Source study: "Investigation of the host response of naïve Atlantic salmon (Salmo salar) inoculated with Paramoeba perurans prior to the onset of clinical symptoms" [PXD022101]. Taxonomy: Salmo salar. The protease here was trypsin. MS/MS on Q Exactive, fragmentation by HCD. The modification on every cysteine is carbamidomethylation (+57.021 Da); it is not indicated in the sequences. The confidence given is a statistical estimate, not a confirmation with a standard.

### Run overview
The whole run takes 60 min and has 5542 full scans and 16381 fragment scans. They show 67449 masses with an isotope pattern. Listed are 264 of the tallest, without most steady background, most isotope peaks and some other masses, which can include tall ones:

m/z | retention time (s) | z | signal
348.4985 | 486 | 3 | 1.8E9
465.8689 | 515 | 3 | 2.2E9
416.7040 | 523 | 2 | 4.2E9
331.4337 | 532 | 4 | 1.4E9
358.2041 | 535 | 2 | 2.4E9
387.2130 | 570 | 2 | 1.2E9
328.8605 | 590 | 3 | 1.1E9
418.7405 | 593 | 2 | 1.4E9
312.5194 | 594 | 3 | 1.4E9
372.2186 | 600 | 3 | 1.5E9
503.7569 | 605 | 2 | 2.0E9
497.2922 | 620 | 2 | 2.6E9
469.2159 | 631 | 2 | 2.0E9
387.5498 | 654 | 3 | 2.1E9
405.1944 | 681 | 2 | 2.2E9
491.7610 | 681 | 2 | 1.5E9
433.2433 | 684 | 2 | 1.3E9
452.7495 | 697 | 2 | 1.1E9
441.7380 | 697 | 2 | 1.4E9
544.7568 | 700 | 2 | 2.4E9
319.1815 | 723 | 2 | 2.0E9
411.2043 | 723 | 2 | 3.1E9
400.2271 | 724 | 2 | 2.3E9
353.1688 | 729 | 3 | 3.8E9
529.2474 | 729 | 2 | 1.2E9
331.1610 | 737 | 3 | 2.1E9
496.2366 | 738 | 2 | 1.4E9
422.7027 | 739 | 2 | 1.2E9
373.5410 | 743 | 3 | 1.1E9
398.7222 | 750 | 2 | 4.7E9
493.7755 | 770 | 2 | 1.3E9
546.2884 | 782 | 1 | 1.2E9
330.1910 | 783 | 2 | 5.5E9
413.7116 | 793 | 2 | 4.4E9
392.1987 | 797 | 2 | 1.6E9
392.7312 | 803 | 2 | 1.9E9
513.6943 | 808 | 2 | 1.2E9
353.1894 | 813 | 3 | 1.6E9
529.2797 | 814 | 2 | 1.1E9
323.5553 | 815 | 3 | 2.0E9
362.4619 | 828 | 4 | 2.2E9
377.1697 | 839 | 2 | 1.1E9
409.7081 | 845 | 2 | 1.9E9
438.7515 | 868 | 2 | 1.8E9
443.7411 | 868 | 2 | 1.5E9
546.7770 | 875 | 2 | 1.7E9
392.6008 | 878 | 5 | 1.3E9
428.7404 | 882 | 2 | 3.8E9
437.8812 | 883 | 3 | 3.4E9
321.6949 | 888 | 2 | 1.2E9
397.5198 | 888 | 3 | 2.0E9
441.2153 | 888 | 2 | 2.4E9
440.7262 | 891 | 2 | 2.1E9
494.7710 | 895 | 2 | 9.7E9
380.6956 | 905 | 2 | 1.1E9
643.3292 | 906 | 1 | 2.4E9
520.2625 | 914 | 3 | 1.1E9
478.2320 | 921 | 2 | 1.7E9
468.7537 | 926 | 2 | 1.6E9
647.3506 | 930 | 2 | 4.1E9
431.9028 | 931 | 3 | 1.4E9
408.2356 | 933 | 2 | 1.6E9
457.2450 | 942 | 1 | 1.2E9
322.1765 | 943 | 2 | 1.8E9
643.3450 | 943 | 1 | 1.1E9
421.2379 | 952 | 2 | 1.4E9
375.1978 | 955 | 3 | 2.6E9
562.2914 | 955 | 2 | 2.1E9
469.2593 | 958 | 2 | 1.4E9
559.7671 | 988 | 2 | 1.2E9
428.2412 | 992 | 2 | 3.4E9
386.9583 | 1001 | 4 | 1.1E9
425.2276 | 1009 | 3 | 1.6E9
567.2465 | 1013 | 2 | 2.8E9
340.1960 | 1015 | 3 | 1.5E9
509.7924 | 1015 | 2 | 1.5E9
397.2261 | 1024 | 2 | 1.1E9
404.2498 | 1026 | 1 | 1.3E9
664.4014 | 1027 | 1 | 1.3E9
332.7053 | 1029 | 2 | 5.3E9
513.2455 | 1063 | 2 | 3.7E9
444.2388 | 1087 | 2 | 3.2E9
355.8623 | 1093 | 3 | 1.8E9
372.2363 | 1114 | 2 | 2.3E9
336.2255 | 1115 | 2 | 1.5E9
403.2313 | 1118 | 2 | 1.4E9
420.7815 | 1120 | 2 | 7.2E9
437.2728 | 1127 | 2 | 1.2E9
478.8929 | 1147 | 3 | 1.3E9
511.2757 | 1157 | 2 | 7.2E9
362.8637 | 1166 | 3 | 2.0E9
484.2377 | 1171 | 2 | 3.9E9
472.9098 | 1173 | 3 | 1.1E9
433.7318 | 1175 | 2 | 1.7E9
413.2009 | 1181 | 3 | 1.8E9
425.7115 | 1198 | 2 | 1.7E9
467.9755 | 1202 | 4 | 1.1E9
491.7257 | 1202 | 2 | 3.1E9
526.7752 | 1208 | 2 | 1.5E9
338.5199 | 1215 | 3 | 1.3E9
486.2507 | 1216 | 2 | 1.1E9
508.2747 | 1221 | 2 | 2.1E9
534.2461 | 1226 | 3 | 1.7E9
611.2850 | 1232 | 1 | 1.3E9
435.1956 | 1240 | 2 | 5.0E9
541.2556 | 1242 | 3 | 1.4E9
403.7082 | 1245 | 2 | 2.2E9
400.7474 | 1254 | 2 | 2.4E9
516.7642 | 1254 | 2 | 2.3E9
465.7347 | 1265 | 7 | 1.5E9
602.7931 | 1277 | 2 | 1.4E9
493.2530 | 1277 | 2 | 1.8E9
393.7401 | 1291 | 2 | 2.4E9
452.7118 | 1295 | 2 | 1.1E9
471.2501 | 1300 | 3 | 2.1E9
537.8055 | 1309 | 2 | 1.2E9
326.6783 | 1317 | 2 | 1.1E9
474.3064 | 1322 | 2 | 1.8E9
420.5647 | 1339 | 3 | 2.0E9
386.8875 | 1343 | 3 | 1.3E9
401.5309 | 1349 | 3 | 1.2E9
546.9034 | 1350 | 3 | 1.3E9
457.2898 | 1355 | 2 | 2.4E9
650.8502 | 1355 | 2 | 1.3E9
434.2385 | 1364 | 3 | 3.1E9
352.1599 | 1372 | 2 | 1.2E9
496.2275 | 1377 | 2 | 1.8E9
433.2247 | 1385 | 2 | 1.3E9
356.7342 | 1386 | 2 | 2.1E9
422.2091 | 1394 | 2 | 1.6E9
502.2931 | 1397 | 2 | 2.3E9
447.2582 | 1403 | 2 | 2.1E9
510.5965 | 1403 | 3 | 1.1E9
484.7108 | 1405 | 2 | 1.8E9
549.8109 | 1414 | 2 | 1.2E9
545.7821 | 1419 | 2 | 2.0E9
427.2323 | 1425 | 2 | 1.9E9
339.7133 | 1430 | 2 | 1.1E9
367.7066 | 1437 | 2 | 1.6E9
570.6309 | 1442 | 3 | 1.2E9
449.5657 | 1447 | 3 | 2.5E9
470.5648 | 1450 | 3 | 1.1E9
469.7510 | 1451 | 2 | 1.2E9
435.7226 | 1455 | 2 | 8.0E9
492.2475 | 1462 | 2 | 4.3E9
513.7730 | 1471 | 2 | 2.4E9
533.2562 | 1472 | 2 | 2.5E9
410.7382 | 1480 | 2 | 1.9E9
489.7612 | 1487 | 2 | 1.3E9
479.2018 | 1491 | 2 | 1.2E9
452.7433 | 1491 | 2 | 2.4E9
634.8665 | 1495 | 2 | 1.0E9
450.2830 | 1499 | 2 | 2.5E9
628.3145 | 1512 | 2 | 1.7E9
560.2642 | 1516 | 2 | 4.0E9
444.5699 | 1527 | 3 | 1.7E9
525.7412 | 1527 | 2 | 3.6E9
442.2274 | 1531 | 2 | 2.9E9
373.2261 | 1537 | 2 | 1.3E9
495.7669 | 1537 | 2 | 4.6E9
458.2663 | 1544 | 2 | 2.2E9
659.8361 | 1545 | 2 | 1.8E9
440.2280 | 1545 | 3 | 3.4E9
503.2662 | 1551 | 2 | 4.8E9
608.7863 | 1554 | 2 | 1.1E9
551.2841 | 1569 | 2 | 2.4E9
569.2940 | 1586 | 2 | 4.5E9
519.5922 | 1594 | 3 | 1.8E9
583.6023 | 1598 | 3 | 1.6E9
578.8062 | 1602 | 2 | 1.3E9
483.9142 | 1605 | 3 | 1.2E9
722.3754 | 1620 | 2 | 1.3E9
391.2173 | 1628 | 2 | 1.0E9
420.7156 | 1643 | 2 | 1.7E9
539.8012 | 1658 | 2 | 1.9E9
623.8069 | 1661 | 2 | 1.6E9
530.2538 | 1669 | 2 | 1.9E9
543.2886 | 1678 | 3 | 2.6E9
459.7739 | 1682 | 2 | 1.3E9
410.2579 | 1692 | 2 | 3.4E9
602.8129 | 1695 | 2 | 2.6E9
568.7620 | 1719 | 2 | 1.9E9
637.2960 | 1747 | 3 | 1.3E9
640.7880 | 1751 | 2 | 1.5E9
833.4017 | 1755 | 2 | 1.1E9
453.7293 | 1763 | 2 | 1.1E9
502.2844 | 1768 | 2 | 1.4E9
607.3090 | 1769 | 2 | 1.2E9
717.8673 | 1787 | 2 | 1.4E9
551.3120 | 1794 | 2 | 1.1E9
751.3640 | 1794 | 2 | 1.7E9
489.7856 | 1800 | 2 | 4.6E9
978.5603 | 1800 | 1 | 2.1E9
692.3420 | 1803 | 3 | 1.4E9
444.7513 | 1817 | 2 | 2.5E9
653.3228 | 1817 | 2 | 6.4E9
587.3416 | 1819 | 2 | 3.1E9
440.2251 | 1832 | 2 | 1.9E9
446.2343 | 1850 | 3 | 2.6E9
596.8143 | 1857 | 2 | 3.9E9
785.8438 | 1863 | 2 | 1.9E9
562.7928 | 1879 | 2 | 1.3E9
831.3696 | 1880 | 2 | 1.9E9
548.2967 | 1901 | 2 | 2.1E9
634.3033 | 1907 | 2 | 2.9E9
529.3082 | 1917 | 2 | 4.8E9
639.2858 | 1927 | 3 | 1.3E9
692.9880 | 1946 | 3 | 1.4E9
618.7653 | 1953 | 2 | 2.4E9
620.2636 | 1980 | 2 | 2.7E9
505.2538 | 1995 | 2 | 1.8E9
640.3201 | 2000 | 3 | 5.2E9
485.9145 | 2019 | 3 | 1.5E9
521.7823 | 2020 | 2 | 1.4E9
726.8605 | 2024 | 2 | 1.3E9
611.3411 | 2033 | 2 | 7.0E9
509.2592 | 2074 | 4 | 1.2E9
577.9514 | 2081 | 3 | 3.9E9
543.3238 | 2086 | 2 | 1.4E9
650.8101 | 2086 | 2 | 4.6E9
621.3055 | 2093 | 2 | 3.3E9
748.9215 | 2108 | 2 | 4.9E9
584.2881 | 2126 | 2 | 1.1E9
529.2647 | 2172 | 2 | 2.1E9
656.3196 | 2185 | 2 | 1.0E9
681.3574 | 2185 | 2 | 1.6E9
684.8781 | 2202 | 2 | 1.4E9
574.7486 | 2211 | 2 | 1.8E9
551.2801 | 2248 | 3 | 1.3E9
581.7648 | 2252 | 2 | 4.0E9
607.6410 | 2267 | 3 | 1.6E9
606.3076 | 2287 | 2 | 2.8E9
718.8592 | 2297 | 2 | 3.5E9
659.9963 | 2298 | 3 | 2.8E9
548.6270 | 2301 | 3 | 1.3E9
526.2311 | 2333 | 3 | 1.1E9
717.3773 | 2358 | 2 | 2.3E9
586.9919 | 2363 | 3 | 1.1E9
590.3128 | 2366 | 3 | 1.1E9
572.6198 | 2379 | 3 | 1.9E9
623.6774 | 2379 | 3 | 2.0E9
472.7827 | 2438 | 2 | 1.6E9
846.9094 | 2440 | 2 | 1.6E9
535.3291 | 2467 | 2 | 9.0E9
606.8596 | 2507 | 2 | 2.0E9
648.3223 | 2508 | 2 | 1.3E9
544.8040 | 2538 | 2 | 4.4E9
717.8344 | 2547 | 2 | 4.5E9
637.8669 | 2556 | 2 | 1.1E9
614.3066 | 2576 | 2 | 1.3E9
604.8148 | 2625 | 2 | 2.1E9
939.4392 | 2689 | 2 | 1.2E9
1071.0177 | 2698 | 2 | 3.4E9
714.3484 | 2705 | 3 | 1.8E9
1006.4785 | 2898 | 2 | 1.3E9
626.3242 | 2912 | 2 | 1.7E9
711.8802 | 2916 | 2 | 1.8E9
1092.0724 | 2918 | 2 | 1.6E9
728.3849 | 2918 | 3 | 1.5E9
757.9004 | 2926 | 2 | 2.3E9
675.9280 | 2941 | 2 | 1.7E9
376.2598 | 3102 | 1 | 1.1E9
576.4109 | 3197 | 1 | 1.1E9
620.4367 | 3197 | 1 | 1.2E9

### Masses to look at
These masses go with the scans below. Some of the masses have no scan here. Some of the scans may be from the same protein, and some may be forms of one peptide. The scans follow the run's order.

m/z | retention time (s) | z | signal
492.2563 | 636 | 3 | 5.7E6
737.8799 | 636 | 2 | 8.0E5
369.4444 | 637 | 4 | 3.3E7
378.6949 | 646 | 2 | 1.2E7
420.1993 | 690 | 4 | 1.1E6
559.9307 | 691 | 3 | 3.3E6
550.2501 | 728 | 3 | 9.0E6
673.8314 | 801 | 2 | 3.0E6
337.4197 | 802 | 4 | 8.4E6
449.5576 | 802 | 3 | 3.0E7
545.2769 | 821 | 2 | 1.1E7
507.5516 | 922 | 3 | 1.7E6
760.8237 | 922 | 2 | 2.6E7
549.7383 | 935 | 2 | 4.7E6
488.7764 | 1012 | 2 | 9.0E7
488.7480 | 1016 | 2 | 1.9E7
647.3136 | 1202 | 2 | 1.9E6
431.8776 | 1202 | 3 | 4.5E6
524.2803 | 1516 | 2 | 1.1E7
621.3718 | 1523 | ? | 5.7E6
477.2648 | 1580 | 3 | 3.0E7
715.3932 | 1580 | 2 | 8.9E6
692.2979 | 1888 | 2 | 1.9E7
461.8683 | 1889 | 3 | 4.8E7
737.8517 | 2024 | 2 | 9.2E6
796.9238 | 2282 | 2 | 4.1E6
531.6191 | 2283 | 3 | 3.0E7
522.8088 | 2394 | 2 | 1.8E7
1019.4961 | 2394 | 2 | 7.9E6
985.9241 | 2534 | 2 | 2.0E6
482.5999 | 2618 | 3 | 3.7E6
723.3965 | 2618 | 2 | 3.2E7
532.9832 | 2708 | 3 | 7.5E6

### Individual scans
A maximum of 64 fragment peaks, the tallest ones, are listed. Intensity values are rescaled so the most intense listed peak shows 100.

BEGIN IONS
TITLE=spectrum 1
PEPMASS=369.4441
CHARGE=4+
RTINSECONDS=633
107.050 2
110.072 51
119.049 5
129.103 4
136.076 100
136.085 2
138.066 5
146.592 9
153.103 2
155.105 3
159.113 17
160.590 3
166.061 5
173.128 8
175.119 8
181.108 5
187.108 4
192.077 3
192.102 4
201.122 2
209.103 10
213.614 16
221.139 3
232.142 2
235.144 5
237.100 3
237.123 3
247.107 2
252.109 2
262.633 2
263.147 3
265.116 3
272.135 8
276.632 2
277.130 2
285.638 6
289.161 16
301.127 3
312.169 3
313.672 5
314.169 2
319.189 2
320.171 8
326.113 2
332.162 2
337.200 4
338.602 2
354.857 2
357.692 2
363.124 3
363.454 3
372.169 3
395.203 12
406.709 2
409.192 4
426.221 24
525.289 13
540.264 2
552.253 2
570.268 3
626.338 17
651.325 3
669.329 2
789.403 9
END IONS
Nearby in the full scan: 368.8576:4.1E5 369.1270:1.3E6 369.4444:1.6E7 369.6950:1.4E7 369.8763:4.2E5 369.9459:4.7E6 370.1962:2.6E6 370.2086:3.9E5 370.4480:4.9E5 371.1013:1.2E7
Peaks accounted for:
* 175.119 = y1 +R
* 289.161 = y2 +N
* 426.221 = y3 +H
* 213.614 = y3++
* 525.289 = y4 +V
* 263.147 = y4++
* 626.338 = y5 +T
* 313.672 = y5++
* 789.403 = y6 +Y
* 395.203 = y6++
* 337.200 = b3 +KAH
* 272.135 = y2-NH3
* 409.192 = y3-NH3
* 319.189 = b3-H2O
* 320.171 = b3-NH3
* 160.590 = b3-NH3++
* 570.268 = b5-NH3
* 285.638 = b5-NH3++
* 669.329 = b6-NH3
* 159.113 = SV-CO internal
* 173.128 = TV-CO internal
* 181.108 = AH-CO internal
* 187.108 = SV internal
* 201.122 = TV internal
* 209.103 = AH internal
* 237.123 = YT-CO internal
* 247.107 = YT-H2O internal
* 252.109 = HN internal
* 265.116 = YT internal
* 301.127 = HY internal
* 372.169 = AHY internal
* 110.072 = imm H
* 136.076 = imm Y
Best candidate: KAHYSVYTVHNR
Certainty: firm
Alternative assignments: none found

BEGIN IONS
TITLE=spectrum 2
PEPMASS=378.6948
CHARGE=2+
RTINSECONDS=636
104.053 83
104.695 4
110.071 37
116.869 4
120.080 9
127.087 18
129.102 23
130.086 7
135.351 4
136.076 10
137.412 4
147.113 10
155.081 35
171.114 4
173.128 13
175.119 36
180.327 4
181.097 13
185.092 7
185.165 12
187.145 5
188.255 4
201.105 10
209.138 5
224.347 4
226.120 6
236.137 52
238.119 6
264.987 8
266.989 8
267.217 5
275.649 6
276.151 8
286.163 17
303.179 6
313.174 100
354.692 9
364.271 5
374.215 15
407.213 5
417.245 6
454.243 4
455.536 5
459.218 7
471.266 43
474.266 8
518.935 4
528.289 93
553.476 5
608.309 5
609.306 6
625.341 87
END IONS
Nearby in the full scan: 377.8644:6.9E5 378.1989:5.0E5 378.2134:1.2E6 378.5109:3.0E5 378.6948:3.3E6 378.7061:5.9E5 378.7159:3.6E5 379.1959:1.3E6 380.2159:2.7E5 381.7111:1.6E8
Peaks accounted for:
* 175.119 = y1 +R
* 303.179 = y2 +Q
* 374.215 = y3 +A
* 471.266 = y4 +P
* 236.137 = y4++
* 528.289 = y5 +G
* 625.341 = y6 +P
* 313.174 = y6++
* 454.243 = y4-NH3
* 608.309 = y6-NH3
* 201.105 = a2
* 127.087 = PG-CO internal
* 155.081 = PG internal
* 226.120 = GPA internal
* 104.053 = imm M
Best candidate: MPGPAQR
Certainty: firm
Alternative assignments: none found

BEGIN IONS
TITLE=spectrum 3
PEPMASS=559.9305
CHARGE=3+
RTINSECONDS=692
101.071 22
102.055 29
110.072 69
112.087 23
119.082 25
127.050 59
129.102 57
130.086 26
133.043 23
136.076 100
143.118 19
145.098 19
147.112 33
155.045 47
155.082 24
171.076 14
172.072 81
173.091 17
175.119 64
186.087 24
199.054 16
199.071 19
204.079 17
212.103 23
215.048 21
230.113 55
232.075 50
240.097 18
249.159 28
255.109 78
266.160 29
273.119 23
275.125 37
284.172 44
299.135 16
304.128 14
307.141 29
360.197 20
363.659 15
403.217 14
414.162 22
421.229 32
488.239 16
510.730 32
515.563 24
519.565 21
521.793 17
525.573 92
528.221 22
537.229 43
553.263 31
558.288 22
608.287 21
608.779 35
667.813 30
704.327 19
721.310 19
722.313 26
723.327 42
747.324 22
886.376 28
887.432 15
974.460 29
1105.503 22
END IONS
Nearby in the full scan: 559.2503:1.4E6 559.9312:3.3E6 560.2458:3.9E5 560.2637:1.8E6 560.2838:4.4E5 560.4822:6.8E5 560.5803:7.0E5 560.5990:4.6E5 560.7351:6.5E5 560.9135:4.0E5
Peaks accounted for:
* 147.112 = y1 +K
* 284.172 = y2 +H
* 421.229 = y3 +H
* 558.288 = y4 +H
* 1105.503 = y9
* 553.263 = y9++
* 667.813 = y11++ +TQ
* 172.072 = b2 +GN
* 273.119 = b3 +T
* 129.102 = y1-H2O
* 130.086 = y1-NH3
* 266.160 = y2-H2O
* 403.217 = y3-H2O
* 608.287 = y10-H2O++
* 608.779 = y10-NH3++
* 155.045 = b2-NH3
* 255.109 = b3-H2O
* 101.071 = imm Q
* 102.055 = imm E
* 110.072 = imm H
Best candidate: GNTATQMSESLHHHK
Certainty: firm
Alternative assignments: none found

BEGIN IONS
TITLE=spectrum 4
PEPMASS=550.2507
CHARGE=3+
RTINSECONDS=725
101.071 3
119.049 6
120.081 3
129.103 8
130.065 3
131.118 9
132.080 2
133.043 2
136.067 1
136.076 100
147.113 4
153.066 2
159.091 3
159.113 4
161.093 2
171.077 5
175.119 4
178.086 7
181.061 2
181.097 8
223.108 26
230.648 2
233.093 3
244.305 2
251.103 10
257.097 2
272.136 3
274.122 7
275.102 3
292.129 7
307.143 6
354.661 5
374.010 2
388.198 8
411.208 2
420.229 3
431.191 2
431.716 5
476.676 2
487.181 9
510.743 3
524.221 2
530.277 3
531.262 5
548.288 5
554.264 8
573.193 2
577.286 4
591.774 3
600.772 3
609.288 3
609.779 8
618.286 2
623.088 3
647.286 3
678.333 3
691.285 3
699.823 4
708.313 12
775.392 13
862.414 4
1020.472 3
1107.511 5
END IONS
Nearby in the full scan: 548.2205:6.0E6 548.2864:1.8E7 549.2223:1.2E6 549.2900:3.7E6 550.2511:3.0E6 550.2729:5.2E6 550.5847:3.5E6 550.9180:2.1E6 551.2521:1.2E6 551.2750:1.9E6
Peaks accounted for:
* 147.113 = y1 +K
* 577.286 = y4 +CNR
* 678.333 = y5 +T
* 775.392 = y6 +P
* 388.198 = y6++
* 862.414 = y7 +S
* 431.716 = y7++
* 1020.472 = y9 +GT
* 510.743 = y9++
* 1107.511 = y10 +S
* 554.264 = y10++
* 618.286 = y11++ +Q
* 699.823 = y12++ +Y
* 251.103 = b2 +YS
* 129.103 = y1-H2O
* 609.288 = y11-H2O++
* 609.779 = y11-NH3++
* 233.093 = b2-H2O
* 524.221 = b4-H2O
* 223.108 = a2
* 292.129 = YQ internal
* 101.071 = imm Q
* 133.043 = imm C(cam)
* 136.076 = imm Y
Best candidate: YSYQSGTSPTCNRK
Certainty: firm
Alternative assignments: none found

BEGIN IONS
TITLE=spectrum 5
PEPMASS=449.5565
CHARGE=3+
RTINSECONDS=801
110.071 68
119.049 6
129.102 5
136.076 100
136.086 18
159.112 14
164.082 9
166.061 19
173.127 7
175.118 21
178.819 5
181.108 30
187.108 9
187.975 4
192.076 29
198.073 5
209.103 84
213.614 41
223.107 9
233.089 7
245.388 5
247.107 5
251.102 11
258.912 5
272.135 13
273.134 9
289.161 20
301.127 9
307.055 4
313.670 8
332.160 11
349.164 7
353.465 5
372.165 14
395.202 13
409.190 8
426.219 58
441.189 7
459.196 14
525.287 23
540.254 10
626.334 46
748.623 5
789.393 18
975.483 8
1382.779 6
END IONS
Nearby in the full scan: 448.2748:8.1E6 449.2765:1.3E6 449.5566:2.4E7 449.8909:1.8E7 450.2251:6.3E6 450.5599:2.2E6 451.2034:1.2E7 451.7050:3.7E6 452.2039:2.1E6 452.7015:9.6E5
Against scan 1, the neutral mass is about 128.10 Da lighter. The peaks in common include that scan's y2, y3, y3++, y4, y5, y5++, y6 and y6++. Shifted by that mass: scan 1's b3 to 209.103 (b2 here).
Peaks accounted for:
* 175.118 = y1 +R
* 289.161 = y2 +N
* 426.219 = y3 +H
* 213.614 = y3++
* 525.287 = y4 +V
* 626.334 = y5 +T
* 313.670 = y5++
* 789.393 = y6 +Y
* 395.202 = y6++
* 209.103 = b2 +AH
* 372.165 = b3 +Y
* 459.196 = b4 +S
* 272.135 = y2-NH3
* 409.190 = y3-NH3
* 441.189 = b4-H2O
* 540.254 = b5-H2O
* 181.108 = a2
* 159.112 = SV-CO internal
* 187.108 = SV internal
* 223.107 = YS-CO internal
* 233.089 = YS-H2O internal
* 251.102 = YS internal
* 273.134 = HY-CO internal
* 301.127 = HY internal
* 110.071 = imm H
* 136.076 = imm Y
Best candidate: AHYSVYTVHNR
Certainty: firm
Alternative assignments: none found

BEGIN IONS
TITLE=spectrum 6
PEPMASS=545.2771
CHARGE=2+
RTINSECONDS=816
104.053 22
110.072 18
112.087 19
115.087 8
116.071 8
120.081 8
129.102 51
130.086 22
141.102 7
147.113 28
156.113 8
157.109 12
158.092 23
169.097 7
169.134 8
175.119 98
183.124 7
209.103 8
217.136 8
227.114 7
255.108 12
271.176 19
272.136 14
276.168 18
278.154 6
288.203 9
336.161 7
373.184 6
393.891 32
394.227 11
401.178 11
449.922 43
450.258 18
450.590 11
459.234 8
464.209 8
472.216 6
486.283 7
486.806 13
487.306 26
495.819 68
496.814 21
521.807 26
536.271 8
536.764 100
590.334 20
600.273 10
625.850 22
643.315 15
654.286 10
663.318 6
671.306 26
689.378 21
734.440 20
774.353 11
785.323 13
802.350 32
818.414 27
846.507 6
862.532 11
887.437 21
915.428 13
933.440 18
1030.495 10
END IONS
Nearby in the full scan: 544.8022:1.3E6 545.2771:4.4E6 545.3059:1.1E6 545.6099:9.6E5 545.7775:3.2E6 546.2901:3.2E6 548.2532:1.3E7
Peaks accounted for:
* 175.119 = y1 +R
* 288.203 = y2 +I
* 689.378 = y6
* 818.414 = y7 +E
* 933.440 = y8 +D
* 272.136 = b2 +RD
* 401.178 = b3 +E
* 472.216 = b4 +A
* 600.273 = b5 +Q
* 671.306 = b6 +A
* 336.161 = b6++
* 802.350 = b7 +M
* 915.428 = b8 +I
* 157.109 = y1-H2O
* 158.092 = y1-NH3
* 271.176 = y2-NH3
* 255.108 = b2-NH3
* 654.286 = b6-NH3
* 785.323 = b7-NH3
* 373.184 = a3
* 643.315 = a6
* 774.353 = a7
* 887.437 = a8
* 536.271 = p-H2O++
* 536.764 = p-NH3++
* 104.053 = imm M
* 112.087 = imm R-NH3
Best candidate: RDEAQAMIR
Certainty: firm
Alternative assignments: none found

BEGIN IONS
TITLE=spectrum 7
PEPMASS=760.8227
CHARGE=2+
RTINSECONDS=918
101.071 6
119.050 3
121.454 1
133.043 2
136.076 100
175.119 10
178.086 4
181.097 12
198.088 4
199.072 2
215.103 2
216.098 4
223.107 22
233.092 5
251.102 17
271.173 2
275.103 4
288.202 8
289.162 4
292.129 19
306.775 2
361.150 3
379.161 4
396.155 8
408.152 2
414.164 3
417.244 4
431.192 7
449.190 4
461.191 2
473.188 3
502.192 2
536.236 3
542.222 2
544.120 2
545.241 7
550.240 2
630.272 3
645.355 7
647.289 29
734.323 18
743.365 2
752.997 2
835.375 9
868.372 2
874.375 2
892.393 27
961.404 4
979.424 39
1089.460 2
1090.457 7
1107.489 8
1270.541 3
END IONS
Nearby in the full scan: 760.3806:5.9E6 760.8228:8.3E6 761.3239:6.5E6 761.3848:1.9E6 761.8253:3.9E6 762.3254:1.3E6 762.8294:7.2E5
Compared with scan 4, the neutral mass is about 128.10 Da lighter. The peaks in common include scan 4's b2. Shifted by that mass: that scan's y4 to 449.190 (y3 here), y5 to 550.240 (y4 here), y6 to 647.289 (y5 here), y7 to 734.323 (y6 here), y9 to 892.393 (y8 here).
Peaks accounted for:
* 175.119 = y1 +R
* 289.162 = y2 +N
* 449.190 = y3 +C
* 550.240 = y4 +T
* 647.289 = y5 +P
* 734.323 = y6 +S
* 835.375 = y7 +T
* 892.393 = y8 +G
* 979.424 = y9 +S
* 1107.489 = y10 +Q
* 1270.541 = y11 +Y
* 251.102 = b2 +YS
* 414.164 = b3 +Y
* 542.222 = b4 +Q
* 630.272 = y5-NH3
* 961.404 = y9-H2O
* 1089.460 = y10-H2O
* 1090.457 = y10-NH3
* 545.241 = y10-H2O++
* 233.092 = b2-H2O
* 396.155 = b3-H2O
* 223.107 = a2
* 198.088 = QS-H2O internal
* 216.098 = QS internal
* 292.129 = YQ internal
* 361.150 = SYQ-H2O internal
* 379.161 = SYQ internal
* 101.071 = imm Q
* 133.043 = imm C(cam)
* 136.076 = imm Y
Best candidate: YSYQSGTSPTCNR
Certainty: firm
Alternative assignments: none found

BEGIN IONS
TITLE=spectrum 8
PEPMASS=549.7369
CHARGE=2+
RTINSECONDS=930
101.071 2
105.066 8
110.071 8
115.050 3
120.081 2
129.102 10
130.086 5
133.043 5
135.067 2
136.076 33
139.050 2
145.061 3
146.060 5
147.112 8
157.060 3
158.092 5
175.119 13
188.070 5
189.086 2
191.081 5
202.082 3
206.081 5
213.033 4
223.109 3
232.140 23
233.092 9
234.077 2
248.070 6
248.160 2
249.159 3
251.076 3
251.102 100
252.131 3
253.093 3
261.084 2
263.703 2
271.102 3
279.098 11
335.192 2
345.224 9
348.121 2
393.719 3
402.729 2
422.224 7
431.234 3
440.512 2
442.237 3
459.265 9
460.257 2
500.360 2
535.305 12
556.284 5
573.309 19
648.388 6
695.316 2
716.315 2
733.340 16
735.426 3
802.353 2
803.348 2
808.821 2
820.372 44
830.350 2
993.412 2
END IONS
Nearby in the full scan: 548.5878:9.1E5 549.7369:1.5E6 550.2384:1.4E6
Peaks accounted for:
* 175.119 = y1 +R
* 232.140 = y2 +G
* 345.224 = y3 +I
* 459.265 = y4 +N
* 573.309 = y5 +N
* 733.340 = y6 +C
* 820.372 = y7 +S
* 279.098 = b2 +DY
* 158.092 = y1-NH3
* 442.237 = y4-NH3
* 556.284 = y5-NH3
* 716.315 = y6-NH3
* 803.348 = y7-NH3
* 261.084 = b2-H2O
* 348.121 = b3-H2O
* 251.102 = a2
* 248.070 = SC internal
* 133.043 = imm C(cam)
* 136.076 = imm Y
Best candidate: DYSCNNIGR
Certainty: firm
Alternative assignments: none found

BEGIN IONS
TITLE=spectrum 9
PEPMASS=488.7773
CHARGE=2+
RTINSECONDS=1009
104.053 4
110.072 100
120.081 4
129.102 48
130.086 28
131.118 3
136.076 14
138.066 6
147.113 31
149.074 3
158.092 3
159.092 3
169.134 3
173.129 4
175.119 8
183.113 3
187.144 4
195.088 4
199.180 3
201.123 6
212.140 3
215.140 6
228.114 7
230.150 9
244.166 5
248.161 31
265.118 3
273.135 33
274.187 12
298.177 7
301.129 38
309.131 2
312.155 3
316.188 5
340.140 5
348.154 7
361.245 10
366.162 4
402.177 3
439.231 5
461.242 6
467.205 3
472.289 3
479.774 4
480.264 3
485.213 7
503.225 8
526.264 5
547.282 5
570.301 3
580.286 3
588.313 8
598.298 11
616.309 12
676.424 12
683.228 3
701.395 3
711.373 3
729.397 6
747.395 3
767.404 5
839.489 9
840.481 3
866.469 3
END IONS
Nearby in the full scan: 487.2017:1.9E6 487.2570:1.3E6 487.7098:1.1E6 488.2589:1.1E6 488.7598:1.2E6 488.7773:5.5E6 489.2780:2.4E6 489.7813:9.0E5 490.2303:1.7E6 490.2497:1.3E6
Peaks accounted for:
* 147.113 = y1 +K
* 248.161 = y2 +T
* 361.245 = y3 +L
* 676.424 = y6 +TTL
* 839.489 = y7 +Y
* 301.129 = b2 +HY
* 402.177 = b3 +T
* 503.225 = b4 +T
* 616.309 = b5 +L
* 729.397 = b6 +L
* 129.102 = y1-H2O
* 130.086 = y1-NH3
* 230.150 = y2-H2O
* 485.213 = b4-H2O
* 598.298 = b5-H2O
* 273.135 = a2
* 588.313 = a5
* 701.395 = a6
* 479.774 = p-H2O++
* 480.264 = p-NH3++
* 187.144 = TL-CO internal
* 215.140 = TL internal
* 265.118 = YT internal
* 298.177 = TTL-H2O internal
* 316.188 = TTL internal
* 110.072 = imm H
* 136.076 = imm Y
Best candidate: HYTTLLTK
Certainty: tentative
Alternative assignments: HYTTILTK (tentative)
These differ only by I and L, which have the same mass.

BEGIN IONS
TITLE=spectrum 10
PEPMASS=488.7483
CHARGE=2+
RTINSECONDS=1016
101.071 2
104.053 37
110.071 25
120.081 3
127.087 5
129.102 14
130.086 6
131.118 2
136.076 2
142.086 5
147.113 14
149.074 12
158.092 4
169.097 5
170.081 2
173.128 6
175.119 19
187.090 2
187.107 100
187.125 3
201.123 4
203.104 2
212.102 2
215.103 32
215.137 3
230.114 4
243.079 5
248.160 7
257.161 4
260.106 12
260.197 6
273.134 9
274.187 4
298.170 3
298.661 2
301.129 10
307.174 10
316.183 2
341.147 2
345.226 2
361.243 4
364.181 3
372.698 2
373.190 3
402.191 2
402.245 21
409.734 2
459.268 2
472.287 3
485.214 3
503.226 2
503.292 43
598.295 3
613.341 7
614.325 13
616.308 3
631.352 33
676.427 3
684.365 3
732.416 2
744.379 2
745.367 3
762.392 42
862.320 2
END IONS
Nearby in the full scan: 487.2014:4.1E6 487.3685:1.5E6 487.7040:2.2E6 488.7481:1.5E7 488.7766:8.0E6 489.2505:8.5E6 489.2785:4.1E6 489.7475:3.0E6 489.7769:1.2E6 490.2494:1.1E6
Peaks accounted for:
* 175.119 = y1 +R
* 274.187 = y2 +V
* 345.226 = y3 +A
* 402.245 = y4 +G
* 503.292 = y5 +T
* 631.352 = y6 +Q
* 316.183 = y6++
* 762.392 = y7 +M
* 215.103 = b2 +DV
* 158.092 = y1-NH3
* 257.161 = y2-NH3
* 613.341 = y6-H2O
* 614.325 = y6-NH3
* 307.174 = y6-H2O++
* 744.379 = y7-H2O
* 745.367 = y7-NH3
* 372.698 = y7-H2O++
* 373.190 = y7-NH3++
* 187.107 = a2
* 212.102 = QT-H2O internal
* 230.114 = QT internal
* 260.106 = MQ internal
* 101.071 = imm Q
* 104.053 = imm M
Best candidate: DVMQTGAVR
Certainty: firm
Alternative assignments: none found
Further peaks fit a co-eluting peptide: HYTTLLTK (2+), giving y1 147.113, y2 248.160, b2 301.129, y3 361.243, b4 503.226, b5 616.308, y6 676.427

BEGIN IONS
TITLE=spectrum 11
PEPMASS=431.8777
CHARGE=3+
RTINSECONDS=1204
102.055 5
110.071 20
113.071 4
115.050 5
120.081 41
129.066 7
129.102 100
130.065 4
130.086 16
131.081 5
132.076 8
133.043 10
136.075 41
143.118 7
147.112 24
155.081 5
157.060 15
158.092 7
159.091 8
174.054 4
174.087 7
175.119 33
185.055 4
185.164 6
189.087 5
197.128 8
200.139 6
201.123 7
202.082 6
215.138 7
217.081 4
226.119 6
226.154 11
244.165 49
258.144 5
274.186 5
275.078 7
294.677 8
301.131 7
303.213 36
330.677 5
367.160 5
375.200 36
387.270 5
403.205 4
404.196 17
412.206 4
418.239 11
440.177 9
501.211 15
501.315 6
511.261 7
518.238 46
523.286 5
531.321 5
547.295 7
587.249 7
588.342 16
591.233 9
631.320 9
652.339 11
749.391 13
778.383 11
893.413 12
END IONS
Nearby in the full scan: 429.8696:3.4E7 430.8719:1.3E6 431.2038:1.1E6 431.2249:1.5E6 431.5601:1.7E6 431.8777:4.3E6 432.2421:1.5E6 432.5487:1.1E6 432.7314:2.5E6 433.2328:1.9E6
Peaks accounted for:
* 147.112 = y1 +K
* 244.165 = y2 +P
* 404.196 = y3 +C
* 518.238 = y4 +N
* 631.320 = y5 +L
* 778.383 = y6 +F
* 893.413 = y7 +D
* 511.261 = y8++ +K
* 202.082 = b2 +NS
* 129.102 = y1-H2O
* 130.086 = y1-NH3
* 226.154 = y2-H2O
* 501.211 = y4-NH3
* 185.055 = b2-NH3
* 174.087 = a2
* 375.200 = FLN internal
* 120.081 = imm F
* 133.043 = imm C(cam)
Best candidate: NSAKDFLNCPK
Certainty: firm
Alternative assignments: none found

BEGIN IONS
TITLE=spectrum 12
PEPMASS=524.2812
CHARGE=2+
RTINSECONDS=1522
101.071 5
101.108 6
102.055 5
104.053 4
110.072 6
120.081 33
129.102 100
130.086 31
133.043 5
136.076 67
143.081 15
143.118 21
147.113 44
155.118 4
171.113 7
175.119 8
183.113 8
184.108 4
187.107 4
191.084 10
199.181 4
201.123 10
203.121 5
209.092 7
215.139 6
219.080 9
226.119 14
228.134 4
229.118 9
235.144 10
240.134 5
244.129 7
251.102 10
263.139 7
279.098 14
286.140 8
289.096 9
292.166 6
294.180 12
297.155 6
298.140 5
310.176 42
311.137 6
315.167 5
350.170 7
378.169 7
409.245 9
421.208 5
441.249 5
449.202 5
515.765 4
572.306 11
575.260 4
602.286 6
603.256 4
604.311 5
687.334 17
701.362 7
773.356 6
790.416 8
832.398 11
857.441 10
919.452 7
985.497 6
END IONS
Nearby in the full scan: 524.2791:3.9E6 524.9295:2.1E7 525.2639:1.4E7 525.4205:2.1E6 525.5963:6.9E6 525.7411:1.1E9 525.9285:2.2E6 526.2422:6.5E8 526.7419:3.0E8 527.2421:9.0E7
Peaks accounted for:
* 147.113 = y1 +K
* 294.180 = y2 +F
* 441.249 = y3 +F
* 604.311 = y4 +Y
* 790.416 = y6 +SV
* 919.452 = y7 +E
* 129.102 = y1-H2O
* 130.086 = y1-NH3
* 240.134 = b2-H2O
* 101.108 = a1
* 515.765 = p-NH3++
* 350.170 = SVY internal
* 102.055 = imm E
* 120.081 = imm F
* 136.076 = imm Y
Best candidate: KESVYFFK
Certainty: firm
Alternative assignments: none found
Further peaks fit a co-eluting peptide: IDKACGAGLDYVYK (3+), giving b2 229.118, y2 310.176, y3 409.245, y4 572.306, y5 687.334, b8 773.356, y7 857.441, y9 985.497

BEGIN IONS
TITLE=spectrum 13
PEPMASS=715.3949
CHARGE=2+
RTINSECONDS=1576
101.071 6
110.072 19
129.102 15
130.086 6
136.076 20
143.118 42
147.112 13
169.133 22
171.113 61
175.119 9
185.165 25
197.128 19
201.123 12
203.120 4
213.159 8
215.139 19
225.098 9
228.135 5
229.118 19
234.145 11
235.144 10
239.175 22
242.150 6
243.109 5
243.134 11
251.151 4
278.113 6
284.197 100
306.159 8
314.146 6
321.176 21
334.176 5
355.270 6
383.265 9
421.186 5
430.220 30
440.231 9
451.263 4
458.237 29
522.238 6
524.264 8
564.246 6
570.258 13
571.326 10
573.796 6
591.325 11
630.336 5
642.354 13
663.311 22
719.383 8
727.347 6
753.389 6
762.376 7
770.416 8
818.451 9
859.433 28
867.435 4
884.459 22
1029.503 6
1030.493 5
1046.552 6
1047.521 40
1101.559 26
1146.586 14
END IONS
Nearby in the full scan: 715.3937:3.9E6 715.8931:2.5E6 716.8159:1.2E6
Peaks accounted for:
* 147.112 = y1 +K
* 234.145 = y2 +S
* 321.176 = y3 +S
* 458.237 = y4 +H
* 571.326 = y5 +L
* 642.354 = y6 +A
* 770.416 = y7 +Q
* 884.459 = y8 +N
* 1047.521 = y9 +Y
* 524.264 = y9++
* 1146.586 = y10 +V
* 573.796 = y10++
* 630.336 = y11++ +L
* 171.113 = b2 +GL
* 284.197 = b3 +L
* 383.265 = b4 +V
* 129.102 = y1-H2O
* 130.086 = y1-NH3
* 753.389 = y7-NH3
* 867.435 = y8-NH3
* 1029.503 = y9-H2O
* 1030.493 = y9-NH3
* 143.118 = a2
* 355.270 = a4
* 185.165 = LV-CO internal
* 213.159 = LV internal
* 225.098 = HS internal
* 243.109 = NQ internal
* 251.151 = LH internal
* 278.113 = YN internal
* 314.146 = NQA internal
* 101.071 = imm Q
* 110.072 = imm H
* 136.076 = imm Y
Best candidate: GLLVYNQALHSSK
Certainty: firm
Alternative assignments: none found

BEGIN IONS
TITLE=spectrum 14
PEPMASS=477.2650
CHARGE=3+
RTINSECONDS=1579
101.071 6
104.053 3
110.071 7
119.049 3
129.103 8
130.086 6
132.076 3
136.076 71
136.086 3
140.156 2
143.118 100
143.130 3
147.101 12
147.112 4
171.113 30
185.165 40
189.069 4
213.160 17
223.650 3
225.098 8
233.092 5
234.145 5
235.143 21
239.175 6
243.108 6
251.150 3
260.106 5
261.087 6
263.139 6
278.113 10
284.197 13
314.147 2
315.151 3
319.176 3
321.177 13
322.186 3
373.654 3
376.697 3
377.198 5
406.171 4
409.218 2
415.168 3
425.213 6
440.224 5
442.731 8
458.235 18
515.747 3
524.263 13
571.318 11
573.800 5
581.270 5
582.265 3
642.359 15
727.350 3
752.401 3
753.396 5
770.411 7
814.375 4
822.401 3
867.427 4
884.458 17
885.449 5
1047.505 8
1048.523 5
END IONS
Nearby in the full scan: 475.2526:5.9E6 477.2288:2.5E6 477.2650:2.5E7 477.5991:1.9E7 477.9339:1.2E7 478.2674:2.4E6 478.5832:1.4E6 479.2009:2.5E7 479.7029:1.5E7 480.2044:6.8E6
The same neutral mass as scan 13, in a different charge state and at about the same time. Shared peaks include that scan's y4, y5, y6, y7, y8, y9, y9++ and y10++.
Peaks accounted for:
* 147.112 = y1 +K
* 234.145 = y2 +S
* 321.177 = y3 +S
* 458.235 = y4 +H
* 571.318 = y5 +L
* 642.359 = y6 +A
* 770.411 = y7 +Q
* 884.458 = y8 +N
* 442.731 = y8++
* 1047.505 = y9 +Y
* 524.263 = y9++
* 573.800 = y10++ +V
* 171.113 = b2 +GL
* 284.197 = b3 +L
* 129.103 = y1-H2O
* 130.086 = y1-NH3
* 440.224 = y4-H2O
* 752.401 = y7-H2O
* 753.396 = y7-NH3
* 377.198 = y7-NH3++
* 867.427 = y8-NH3
* 515.747 = y9-NH3++
* 143.118 = a2
* 185.165 = LV-CO internal
* 213.160 = LV internal
* 225.098 = HS internal
* 235.143 = VY-CO internal
* 243.108 = NQ internal
* 251.150 = LH internal
* 263.139 = VY internal
* 278.113 = YN internal
* 314.147 = NQA internal
* 322.186 = ALH internal
* 406.171 = YNQ internal
* 409.218 = ALHS internal
* 425.213 = LHSS internal
* 101.071 = imm Q
* 110.071 = imm H
* 136.076 = imm Y
Best candidate: GLLVYNQALHSSK
Certainty: firm
Alternative assignments: none found

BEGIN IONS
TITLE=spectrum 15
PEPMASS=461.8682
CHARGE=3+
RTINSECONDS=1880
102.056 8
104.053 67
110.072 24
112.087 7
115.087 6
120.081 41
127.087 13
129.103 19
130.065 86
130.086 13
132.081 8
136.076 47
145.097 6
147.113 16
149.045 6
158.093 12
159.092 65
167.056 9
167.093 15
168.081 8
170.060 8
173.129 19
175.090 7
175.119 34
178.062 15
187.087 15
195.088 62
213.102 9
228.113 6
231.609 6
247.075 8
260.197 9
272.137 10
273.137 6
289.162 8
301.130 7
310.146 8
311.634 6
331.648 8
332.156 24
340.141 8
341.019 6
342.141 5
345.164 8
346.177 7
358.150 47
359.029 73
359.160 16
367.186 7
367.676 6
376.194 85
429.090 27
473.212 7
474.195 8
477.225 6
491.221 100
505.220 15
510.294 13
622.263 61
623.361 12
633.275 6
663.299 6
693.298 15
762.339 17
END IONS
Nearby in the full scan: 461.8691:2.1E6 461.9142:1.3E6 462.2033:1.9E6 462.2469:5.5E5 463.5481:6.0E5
Peaks accounted for:
* 175.119 = y1 +R
* 289.162 = y2 +N
* 376.194 = y3 +S
* 491.221 = y4 +D
* 622.263 = y5 +M
* 311.634 = y5++
* 693.298 = y6 +A
* 195.088 = b2 +GH
* 358.150 = b3 +Y
* 505.220 = b4 +F
* 762.339 = b6 +WA
* 158.093 = y1-NH3
* 272.137 = y2-NH3
* 473.212 = y4-H2O
* 474.195 = y4-NH3
* 340.141 = b3-H2O
* 167.093 = a2
* 477.225 = a4
* 247.075 = MD internal
* 273.137 = HY-CO internal
* 301.130 = HY internal
* 104.053 = imm M
* 110.072 = imm H
* 112.087 = imm R-NH3
* 120.081 = imm F
* 136.076 = imm Y
* 159.092 = imm W
Best candidate: GHYFWAMDSNR
Certainty: firm
Alternative assignments: none found

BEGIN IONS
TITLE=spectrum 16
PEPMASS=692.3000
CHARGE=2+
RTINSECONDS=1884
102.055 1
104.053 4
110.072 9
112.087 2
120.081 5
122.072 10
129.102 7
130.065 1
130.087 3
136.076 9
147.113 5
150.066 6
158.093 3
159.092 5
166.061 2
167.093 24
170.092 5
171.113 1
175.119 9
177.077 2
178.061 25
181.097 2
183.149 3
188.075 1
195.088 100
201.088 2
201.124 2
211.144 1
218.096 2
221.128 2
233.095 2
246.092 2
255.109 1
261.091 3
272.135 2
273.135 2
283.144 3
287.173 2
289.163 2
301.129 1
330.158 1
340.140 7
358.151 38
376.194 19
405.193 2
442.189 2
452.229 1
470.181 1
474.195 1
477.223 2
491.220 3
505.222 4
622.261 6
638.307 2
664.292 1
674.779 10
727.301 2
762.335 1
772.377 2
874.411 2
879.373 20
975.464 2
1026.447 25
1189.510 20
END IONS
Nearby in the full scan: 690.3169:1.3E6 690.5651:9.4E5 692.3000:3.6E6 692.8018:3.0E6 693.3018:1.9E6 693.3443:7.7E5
Same neutral mass as scan 15, at another charge and at about the same time. Shared peaks include that scan's b3, b4, b6, y1, y2, y3, y4 and y5.
Peaks accounted for:
* 175.119 = y1 +R
* 289.163 = y2 +N
* 376.194 = y3 +S
* 491.220 = y4 +D
* 622.261 = y5 +M
* 879.373 = y7 +WA
* 1026.447 = y8 +F
* 1189.510 = y9 +Y
* 195.088 = b2 +GH
* 358.151 = b3 +Y
* 505.222 = b4 +F
* 762.335 = b6 +WA
* 158.093 = y1-NH3
* 272.135 = y2-NH3
* 474.195 = y4-NH3
* 177.077 = b2-H2O
* 340.140 = b3-H2O
* 167.093 = a2
* 330.158 = a3
* 477.223 = a4
* 273.135 = HY-CO internal
* 301.129 = HY internal
* 405.193 = FWA internal
* 104.053 = imm M
* 110.072 = imm H
* 112.087 = imm R-NH3
* 120.081 = imm F
* 136.076 = imm Y
* 159.092 = imm W
Best candidate: GHYFWAMDSNR
Certainty: firm
Alternative assignments: none found

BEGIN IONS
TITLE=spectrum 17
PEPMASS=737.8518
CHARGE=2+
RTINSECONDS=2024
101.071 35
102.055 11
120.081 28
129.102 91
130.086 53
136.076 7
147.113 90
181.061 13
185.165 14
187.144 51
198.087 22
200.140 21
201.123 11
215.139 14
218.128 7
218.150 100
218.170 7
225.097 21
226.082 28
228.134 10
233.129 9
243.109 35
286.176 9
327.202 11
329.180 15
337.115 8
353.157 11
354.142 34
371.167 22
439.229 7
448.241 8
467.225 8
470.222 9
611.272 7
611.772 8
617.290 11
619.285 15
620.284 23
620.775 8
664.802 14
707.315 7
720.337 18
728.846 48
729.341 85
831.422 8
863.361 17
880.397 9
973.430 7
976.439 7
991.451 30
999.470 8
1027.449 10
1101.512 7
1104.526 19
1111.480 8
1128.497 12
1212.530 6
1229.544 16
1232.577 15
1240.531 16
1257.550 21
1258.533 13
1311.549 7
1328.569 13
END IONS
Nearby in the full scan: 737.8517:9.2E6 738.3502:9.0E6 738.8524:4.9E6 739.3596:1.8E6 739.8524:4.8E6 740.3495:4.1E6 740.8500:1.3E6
Peaks accounted for: nothing assigned
Best candidate: no peptide assigned

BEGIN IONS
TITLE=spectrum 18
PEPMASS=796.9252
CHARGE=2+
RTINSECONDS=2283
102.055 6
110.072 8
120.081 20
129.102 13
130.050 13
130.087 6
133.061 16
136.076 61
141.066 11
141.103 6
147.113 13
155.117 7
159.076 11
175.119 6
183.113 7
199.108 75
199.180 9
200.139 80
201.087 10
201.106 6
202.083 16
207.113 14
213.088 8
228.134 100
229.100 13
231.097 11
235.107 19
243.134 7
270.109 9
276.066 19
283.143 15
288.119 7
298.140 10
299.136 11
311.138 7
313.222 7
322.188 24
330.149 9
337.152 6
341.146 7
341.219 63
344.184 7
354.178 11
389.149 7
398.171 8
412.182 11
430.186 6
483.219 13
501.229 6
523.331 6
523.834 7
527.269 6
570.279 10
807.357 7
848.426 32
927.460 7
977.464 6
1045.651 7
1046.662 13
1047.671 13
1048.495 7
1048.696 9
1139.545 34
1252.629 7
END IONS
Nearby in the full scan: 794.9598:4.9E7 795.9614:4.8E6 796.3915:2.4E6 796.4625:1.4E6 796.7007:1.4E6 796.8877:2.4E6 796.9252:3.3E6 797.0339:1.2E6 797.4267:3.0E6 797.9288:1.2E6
Peaks accounted for:
* 147.113 = y1 +K
* 527.269 = y4 +GHW
* 927.460 = y8
* 1139.545 = y10 +PD
* 570.279 = y10++
* 1252.629 = y11 +I
* 228.134 = b2 +NI
* 341.219 = b3 +I
* 129.102 = y1-H2O
* 130.087 = y1-NH3
* 200.139 = a2
* 313.222 = a3
* 102.055 = imm E
* 110.072 = imm H
Best candidate: NIIIPDVETAGHWK
Certainty: good
Alternative assignments: none found

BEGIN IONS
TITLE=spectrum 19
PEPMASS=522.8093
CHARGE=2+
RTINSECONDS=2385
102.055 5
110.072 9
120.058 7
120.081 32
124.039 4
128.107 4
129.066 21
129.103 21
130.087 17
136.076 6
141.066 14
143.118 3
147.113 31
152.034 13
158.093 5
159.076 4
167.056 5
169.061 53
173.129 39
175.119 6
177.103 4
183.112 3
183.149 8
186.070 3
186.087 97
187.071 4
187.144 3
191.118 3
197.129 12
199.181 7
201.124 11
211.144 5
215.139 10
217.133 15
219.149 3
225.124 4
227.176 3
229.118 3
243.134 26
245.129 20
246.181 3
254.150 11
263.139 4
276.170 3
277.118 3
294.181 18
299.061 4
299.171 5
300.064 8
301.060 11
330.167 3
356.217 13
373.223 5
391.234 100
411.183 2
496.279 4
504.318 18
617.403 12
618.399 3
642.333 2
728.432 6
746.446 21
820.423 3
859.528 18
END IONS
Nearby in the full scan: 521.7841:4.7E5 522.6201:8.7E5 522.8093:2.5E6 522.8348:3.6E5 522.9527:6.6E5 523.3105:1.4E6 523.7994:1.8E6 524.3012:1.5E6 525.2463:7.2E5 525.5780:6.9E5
Peaks accounted for:
* 147.113 = y1 +K
* 294.181 = y2 +F
* 391.234 = y3 +P
* 504.318 = y4 +I
* 617.403 = y5 +I
* 746.446 = y6 +E
* 859.528 = y7 +I
* 186.087 = b2 +GQ
* 299.171 = b3 +I
* 129.103 = y1-H2O
* 130.087 = y1-NH3
* 276.170 = y2-H2O
* 373.223 = y3-H2O
* 728.432 = y6-H2O
* 169.061 = b2-NH3
* 411.183 = b4-NH3
* 158.093 = a2
* 183.149 = IP-CO internal
* 199.181 = II-CO internal
* 211.144 = IP internal
* 215.139 = IE-CO internal
* 217.133 = PF-CO internal
* 225.124 = IE-H2O internal
* 227.176 = II internal
* 243.134 = IE internal
* 245.129 = PF internal
* 356.217 = IEI internal
* 102.055 = imm E
* 120.081 = imm F
Best candidate: GQIEIIPFK
Certainty: tentative
Alternative assignments: GQIEILPFK (tentative)
These differ only by I and L, which have the same mass.

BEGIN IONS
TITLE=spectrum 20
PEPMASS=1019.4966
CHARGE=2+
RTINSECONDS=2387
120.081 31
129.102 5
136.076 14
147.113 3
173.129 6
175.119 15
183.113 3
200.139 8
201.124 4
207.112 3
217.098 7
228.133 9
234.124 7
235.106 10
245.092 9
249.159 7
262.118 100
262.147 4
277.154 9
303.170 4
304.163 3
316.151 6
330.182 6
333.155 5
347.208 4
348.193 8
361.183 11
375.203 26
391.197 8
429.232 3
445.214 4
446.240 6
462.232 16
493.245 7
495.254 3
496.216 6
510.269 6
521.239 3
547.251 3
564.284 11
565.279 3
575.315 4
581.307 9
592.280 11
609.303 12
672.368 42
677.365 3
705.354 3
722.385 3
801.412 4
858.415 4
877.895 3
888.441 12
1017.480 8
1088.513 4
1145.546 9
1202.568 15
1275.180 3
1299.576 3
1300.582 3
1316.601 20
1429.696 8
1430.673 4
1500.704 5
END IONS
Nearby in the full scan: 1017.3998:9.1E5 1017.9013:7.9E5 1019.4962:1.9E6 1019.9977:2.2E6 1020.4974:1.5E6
Peaks accounted for:
* 175.119 = y1 +R
* 304.163 = y2 +E
* 361.183 = y3 +G
* 462.232 = y4 +T
* 575.315 = y5 +L
* 672.368 = y6 +P
* 801.412 = y7 +E
* 888.441 = y8 +S
* 1017.480 = y9 +E
* 1088.513 = y10 +A
* 1145.546 = y11 +G
* 1202.568 = y12 +G
* 1316.601 = y13 +N
* 1429.696 = y14 +I
* 262.118 = b2 +FN
* 375.203 = b3 +I
* 609.303 = b5 +YA
* 722.385 = b6 +I
* 1299.576 = y13-NH3
* 245.092 = b2-NH3
* 521.239 = b4-NH3
* 592.280 = b5-NH3
* 705.354 = b6-NH3
* 234.124 = a2
* 347.208 = a3
* 581.307 = a5
* 200.139 = NI-CO internal
* 207.112 = YA-CO internal
* 228.133 = NI internal
* 235.106 = YA internal
* 249.159 = IY-CO internal
* 277.154 = IY internal
* 348.193 = IYA internal
* 391.197 = NIY internal
* 120.081 = imm F
* 136.076 = imm Y
* 1300.582 = y13-NH3 M+1
Best candidate: FNIYAINGGAESEPLTGER
Certainty: fair
Alternative assignments: none found

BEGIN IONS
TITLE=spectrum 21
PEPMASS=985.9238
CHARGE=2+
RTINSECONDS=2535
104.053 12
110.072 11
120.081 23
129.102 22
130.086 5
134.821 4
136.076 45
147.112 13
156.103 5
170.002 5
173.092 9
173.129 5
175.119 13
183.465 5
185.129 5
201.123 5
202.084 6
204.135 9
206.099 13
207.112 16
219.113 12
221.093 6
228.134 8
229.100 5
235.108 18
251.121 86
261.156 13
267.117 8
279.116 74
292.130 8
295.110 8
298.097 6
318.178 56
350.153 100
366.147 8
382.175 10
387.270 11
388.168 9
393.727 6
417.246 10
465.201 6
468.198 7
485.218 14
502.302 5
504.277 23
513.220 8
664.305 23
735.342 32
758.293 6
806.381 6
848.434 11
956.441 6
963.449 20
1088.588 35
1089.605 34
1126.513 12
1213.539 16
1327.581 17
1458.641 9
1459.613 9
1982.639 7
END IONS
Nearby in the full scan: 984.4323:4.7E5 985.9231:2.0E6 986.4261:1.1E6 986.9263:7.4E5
Peaks accounted for:
* 147.112 = y1 +K
* 204.135 = y2 +G
* 261.156 = y3 +G
* 318.178 = y4 +G
* 417.246 = y5 +V
* 504.277 = y6 +S
* 664.305 = y7 +C
* 735.342 = y8 +A
* 848.434 = y9 +L
* 963.449 = y10 +D
* 1126.513 = y11 +Y
* 1213.539 = y12 +S
* 1327.581 = y13 +N
* 1458.641 = y14 +M
* 279.116 = b2 +MF
* 350.153 = b3 +A
* 513.220 = b4 +Y
* 758.293 = b6 +MN
* 129.102 = y1-H2O
* 130.086 = y1-NH3
* 251.121 = a2
* 485.218 = a4
* 185.129 = LA internal
* 202.084 = NS internal
* 207.112 = AY-CO internal
* 219.113 = FA internal
* 235.108 = AY internal
* 267.117 = YM-CO internal
* 295.110 = YM internal
* 366.147 = AYM internal
* 382.175 = FAY internal
* 104.053 = imm M
* 120.081 = imm F
* 136.076 = imm Y
Best candidate: MFAYMNSYDLACSVGGGK
Certainty: firm
Alternative assignments: none found

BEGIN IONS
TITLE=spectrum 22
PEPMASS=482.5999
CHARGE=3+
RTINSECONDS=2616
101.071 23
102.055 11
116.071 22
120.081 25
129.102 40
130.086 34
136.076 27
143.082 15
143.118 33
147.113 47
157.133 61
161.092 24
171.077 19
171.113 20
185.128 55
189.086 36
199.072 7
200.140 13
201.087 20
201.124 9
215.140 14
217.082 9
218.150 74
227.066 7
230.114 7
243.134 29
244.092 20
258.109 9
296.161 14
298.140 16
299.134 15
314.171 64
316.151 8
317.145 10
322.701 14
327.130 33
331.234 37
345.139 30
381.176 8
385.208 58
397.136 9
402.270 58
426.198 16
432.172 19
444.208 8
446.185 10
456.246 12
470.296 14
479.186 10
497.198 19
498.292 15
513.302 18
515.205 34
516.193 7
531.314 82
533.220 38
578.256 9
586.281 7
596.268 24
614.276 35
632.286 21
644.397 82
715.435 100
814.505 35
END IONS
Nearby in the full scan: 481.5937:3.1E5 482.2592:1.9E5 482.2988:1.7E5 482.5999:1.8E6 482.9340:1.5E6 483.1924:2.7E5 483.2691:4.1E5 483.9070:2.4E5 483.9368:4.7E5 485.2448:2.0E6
Peaks accounted for:
* 147.113 = y1 +K
* 218.150 = y2 +A
* 331.234 = y3 +L
* 402.270 = y4 +A
* 531.314 = y5 +E
* 644.397 = y6 +L
* 322.701 = y6++
* 715.435 = y7 +A
* 814.505 = y8 +V
* 189.086 = b2 +ST
* 317.145 = b3 +Q
* 432.172 = b4 +D
* 533.220 = b5 +T
* 632.286 = b6 +V
* 129.102 = y1-H2O
* 130.086 = y1-NH3
* 200.140 = y2-H2O
* 201.124 = y2-NH3
* 513.302 = y5-H2O
* 171.077 = b2-H2O
* 299.134 = b3-H2O
* 515.205 = b5-H2O
* 516.193 = b5-NH3
* 614.276 = b6-H2O
* 161.092 = a2
* 143.118 = VA-CO internal
* 157.133 = AL-CO internal
* 171.113 = VA internal
* 185.128 = AL internal
* 199.072 = DT-H2O internal
* 201.087 = EA internal
* 215.140 = LE-CO internal
* 217.082 = DT internal
* 230.114 = TQ internal
* 243.134 = LE internal
* 244.092 = QD internal
* 296.161 = ALE-H2O internal
* 298.140 = DTV-H2O internal
* 314.171 = ALE internal
* 316.151 = DTV internal
* 327.130 = TQD-H2O internal
* 345.139 = TQD internal
* 385.208 = ALEA internal
* 444.208 = QDTV internal
* 446.185 = TQDT internal
* 101.071 = imm Q
* 102.055 = imm E
Best candidate: STQDTVVALEALAK
Certainty: firm
Alternative assignments: none found

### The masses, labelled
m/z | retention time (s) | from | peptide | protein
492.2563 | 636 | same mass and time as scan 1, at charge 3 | KAHYSVYTVHNR | Proteoglycan 4 isoform X1 (A0A1S3PA95)
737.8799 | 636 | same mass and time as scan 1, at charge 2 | KAHYSVYTVHNR | Proteoglycan 4 isoform X1 (A0A1S3PA95)
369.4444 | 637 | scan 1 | KAHYSVYTVHNR | Proteoglycan 4 isoform X1 (A0A1S3PA95)
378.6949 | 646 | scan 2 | MPGPAQR | Proteoglycan 4 isoform X1 (A0A1S3PA95)
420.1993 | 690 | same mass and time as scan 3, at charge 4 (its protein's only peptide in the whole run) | GNTATQMSESLHHHK | ILEU (rests on one peptide)
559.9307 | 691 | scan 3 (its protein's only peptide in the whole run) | GNTATQMSESLHHHK | ILEU (rests on one peptide)
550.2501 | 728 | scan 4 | YSYQSGTSPTCNRK | Proteoglycan 4 isoform X1 (A0A1S3PA95)
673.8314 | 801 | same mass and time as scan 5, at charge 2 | AHYSVYTVHNR | Proteoglycan 4 isoform X1 (A0A1S3PA95)
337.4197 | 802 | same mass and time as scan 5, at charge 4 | AHYSVYTVHNR | Proteoglycan 4 isoform X1 (A0A1S3PA95)
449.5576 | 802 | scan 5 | AHYSVYTVHNR | Proteoglycan 4 isoform X1 (A0A1S3PA95)
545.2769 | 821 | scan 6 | RDEAQAMIR | Complement C4-B (A0A1S3NRS7)
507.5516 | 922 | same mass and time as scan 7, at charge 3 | YSYQSGTSPTCNR | Proteoglycan 4 isoform X1 (A0A1S3PA95)
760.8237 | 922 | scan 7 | YSYQSGTSPTCNR | Proteoglycan 4 isoform X1 (A0A1S3PA95)
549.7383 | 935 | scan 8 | DYSCNNIGR | Complement C4-B (A0A1S3NRS7)
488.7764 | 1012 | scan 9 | HYTTLLTK (I or L uncertain) | Complement C4-B (A0A1S3NRS7)
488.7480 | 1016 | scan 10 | DVMQTGAVR | Complement C4-B (A0A1S3NRS7)
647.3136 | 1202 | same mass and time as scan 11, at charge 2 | NSAKDFLNCPK | Proteoglycan 4 isoform X1 (A0A1S3PA95)
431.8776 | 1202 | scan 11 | NSAKDFLNCPK | Proteoglycan 4 isoform X1 (A0A1S3PA95)
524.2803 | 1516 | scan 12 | KESVYFFK | Proteoglycan 4 isoform X1 (A0A1S3PA95)
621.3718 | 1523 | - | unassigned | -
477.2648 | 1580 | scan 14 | GLLVYNQALHSSK | Complement C4-B (A0A1S3NRS7)
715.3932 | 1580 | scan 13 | GLLVYNQALHSSK | Complement C4-B (A0A1S3NRS7)
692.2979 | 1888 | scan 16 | GHYFWAMDSNR | Proteoglycan 4 isoform X1 (A0A1S3PA95)
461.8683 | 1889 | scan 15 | GHYFWAMDSNR | Proteoglycan 4 isoform X1 (A0A1S3PA95)
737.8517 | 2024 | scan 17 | unassigned | -
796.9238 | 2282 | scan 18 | NIIIPDVETAGHWK | Complement C4-B (A0A1S3NRS7)
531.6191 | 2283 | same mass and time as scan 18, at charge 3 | NIIIPDVETAGHWK | Complement C4-B (A0A1S3NRS7)
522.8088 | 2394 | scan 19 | GQIEIIPFK (I or L uncertain) | Complement C4-B (A0A1S3NRS7)
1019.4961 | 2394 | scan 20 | FNIYAINGGAESEPLTGER (uncertain) | -
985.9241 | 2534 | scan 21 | MFAYMNSYDLACSVGGGK | a variant or close relative of Complement C4-B (A0A1S3NRS7)
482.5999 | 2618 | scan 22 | STQDTVVALEALAK | Complement C4-B (A0A1S3NRS7)
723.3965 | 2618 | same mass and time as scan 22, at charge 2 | STQDTVVALEALAK | Complement C4-B (A0A1S3NRS7)
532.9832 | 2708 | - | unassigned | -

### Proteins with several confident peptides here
- Scans 1, 2, 4, 5, 7, 11, 12, 15 and 16: 8 peptides of Proteoglycan 4 isoform X1 (LOC106584136, A0A1S3PA95). These scans cover residues 535-552, 624-631, 639-663 and 738-748 of its 756 residues.
- Scans 6, 8, 9, 10, 13, 14, 18, 19, 21 and 22: 9 peptides of Complement C4-B (LOC106581002, A0A1S3NRS7) or of its close relatives.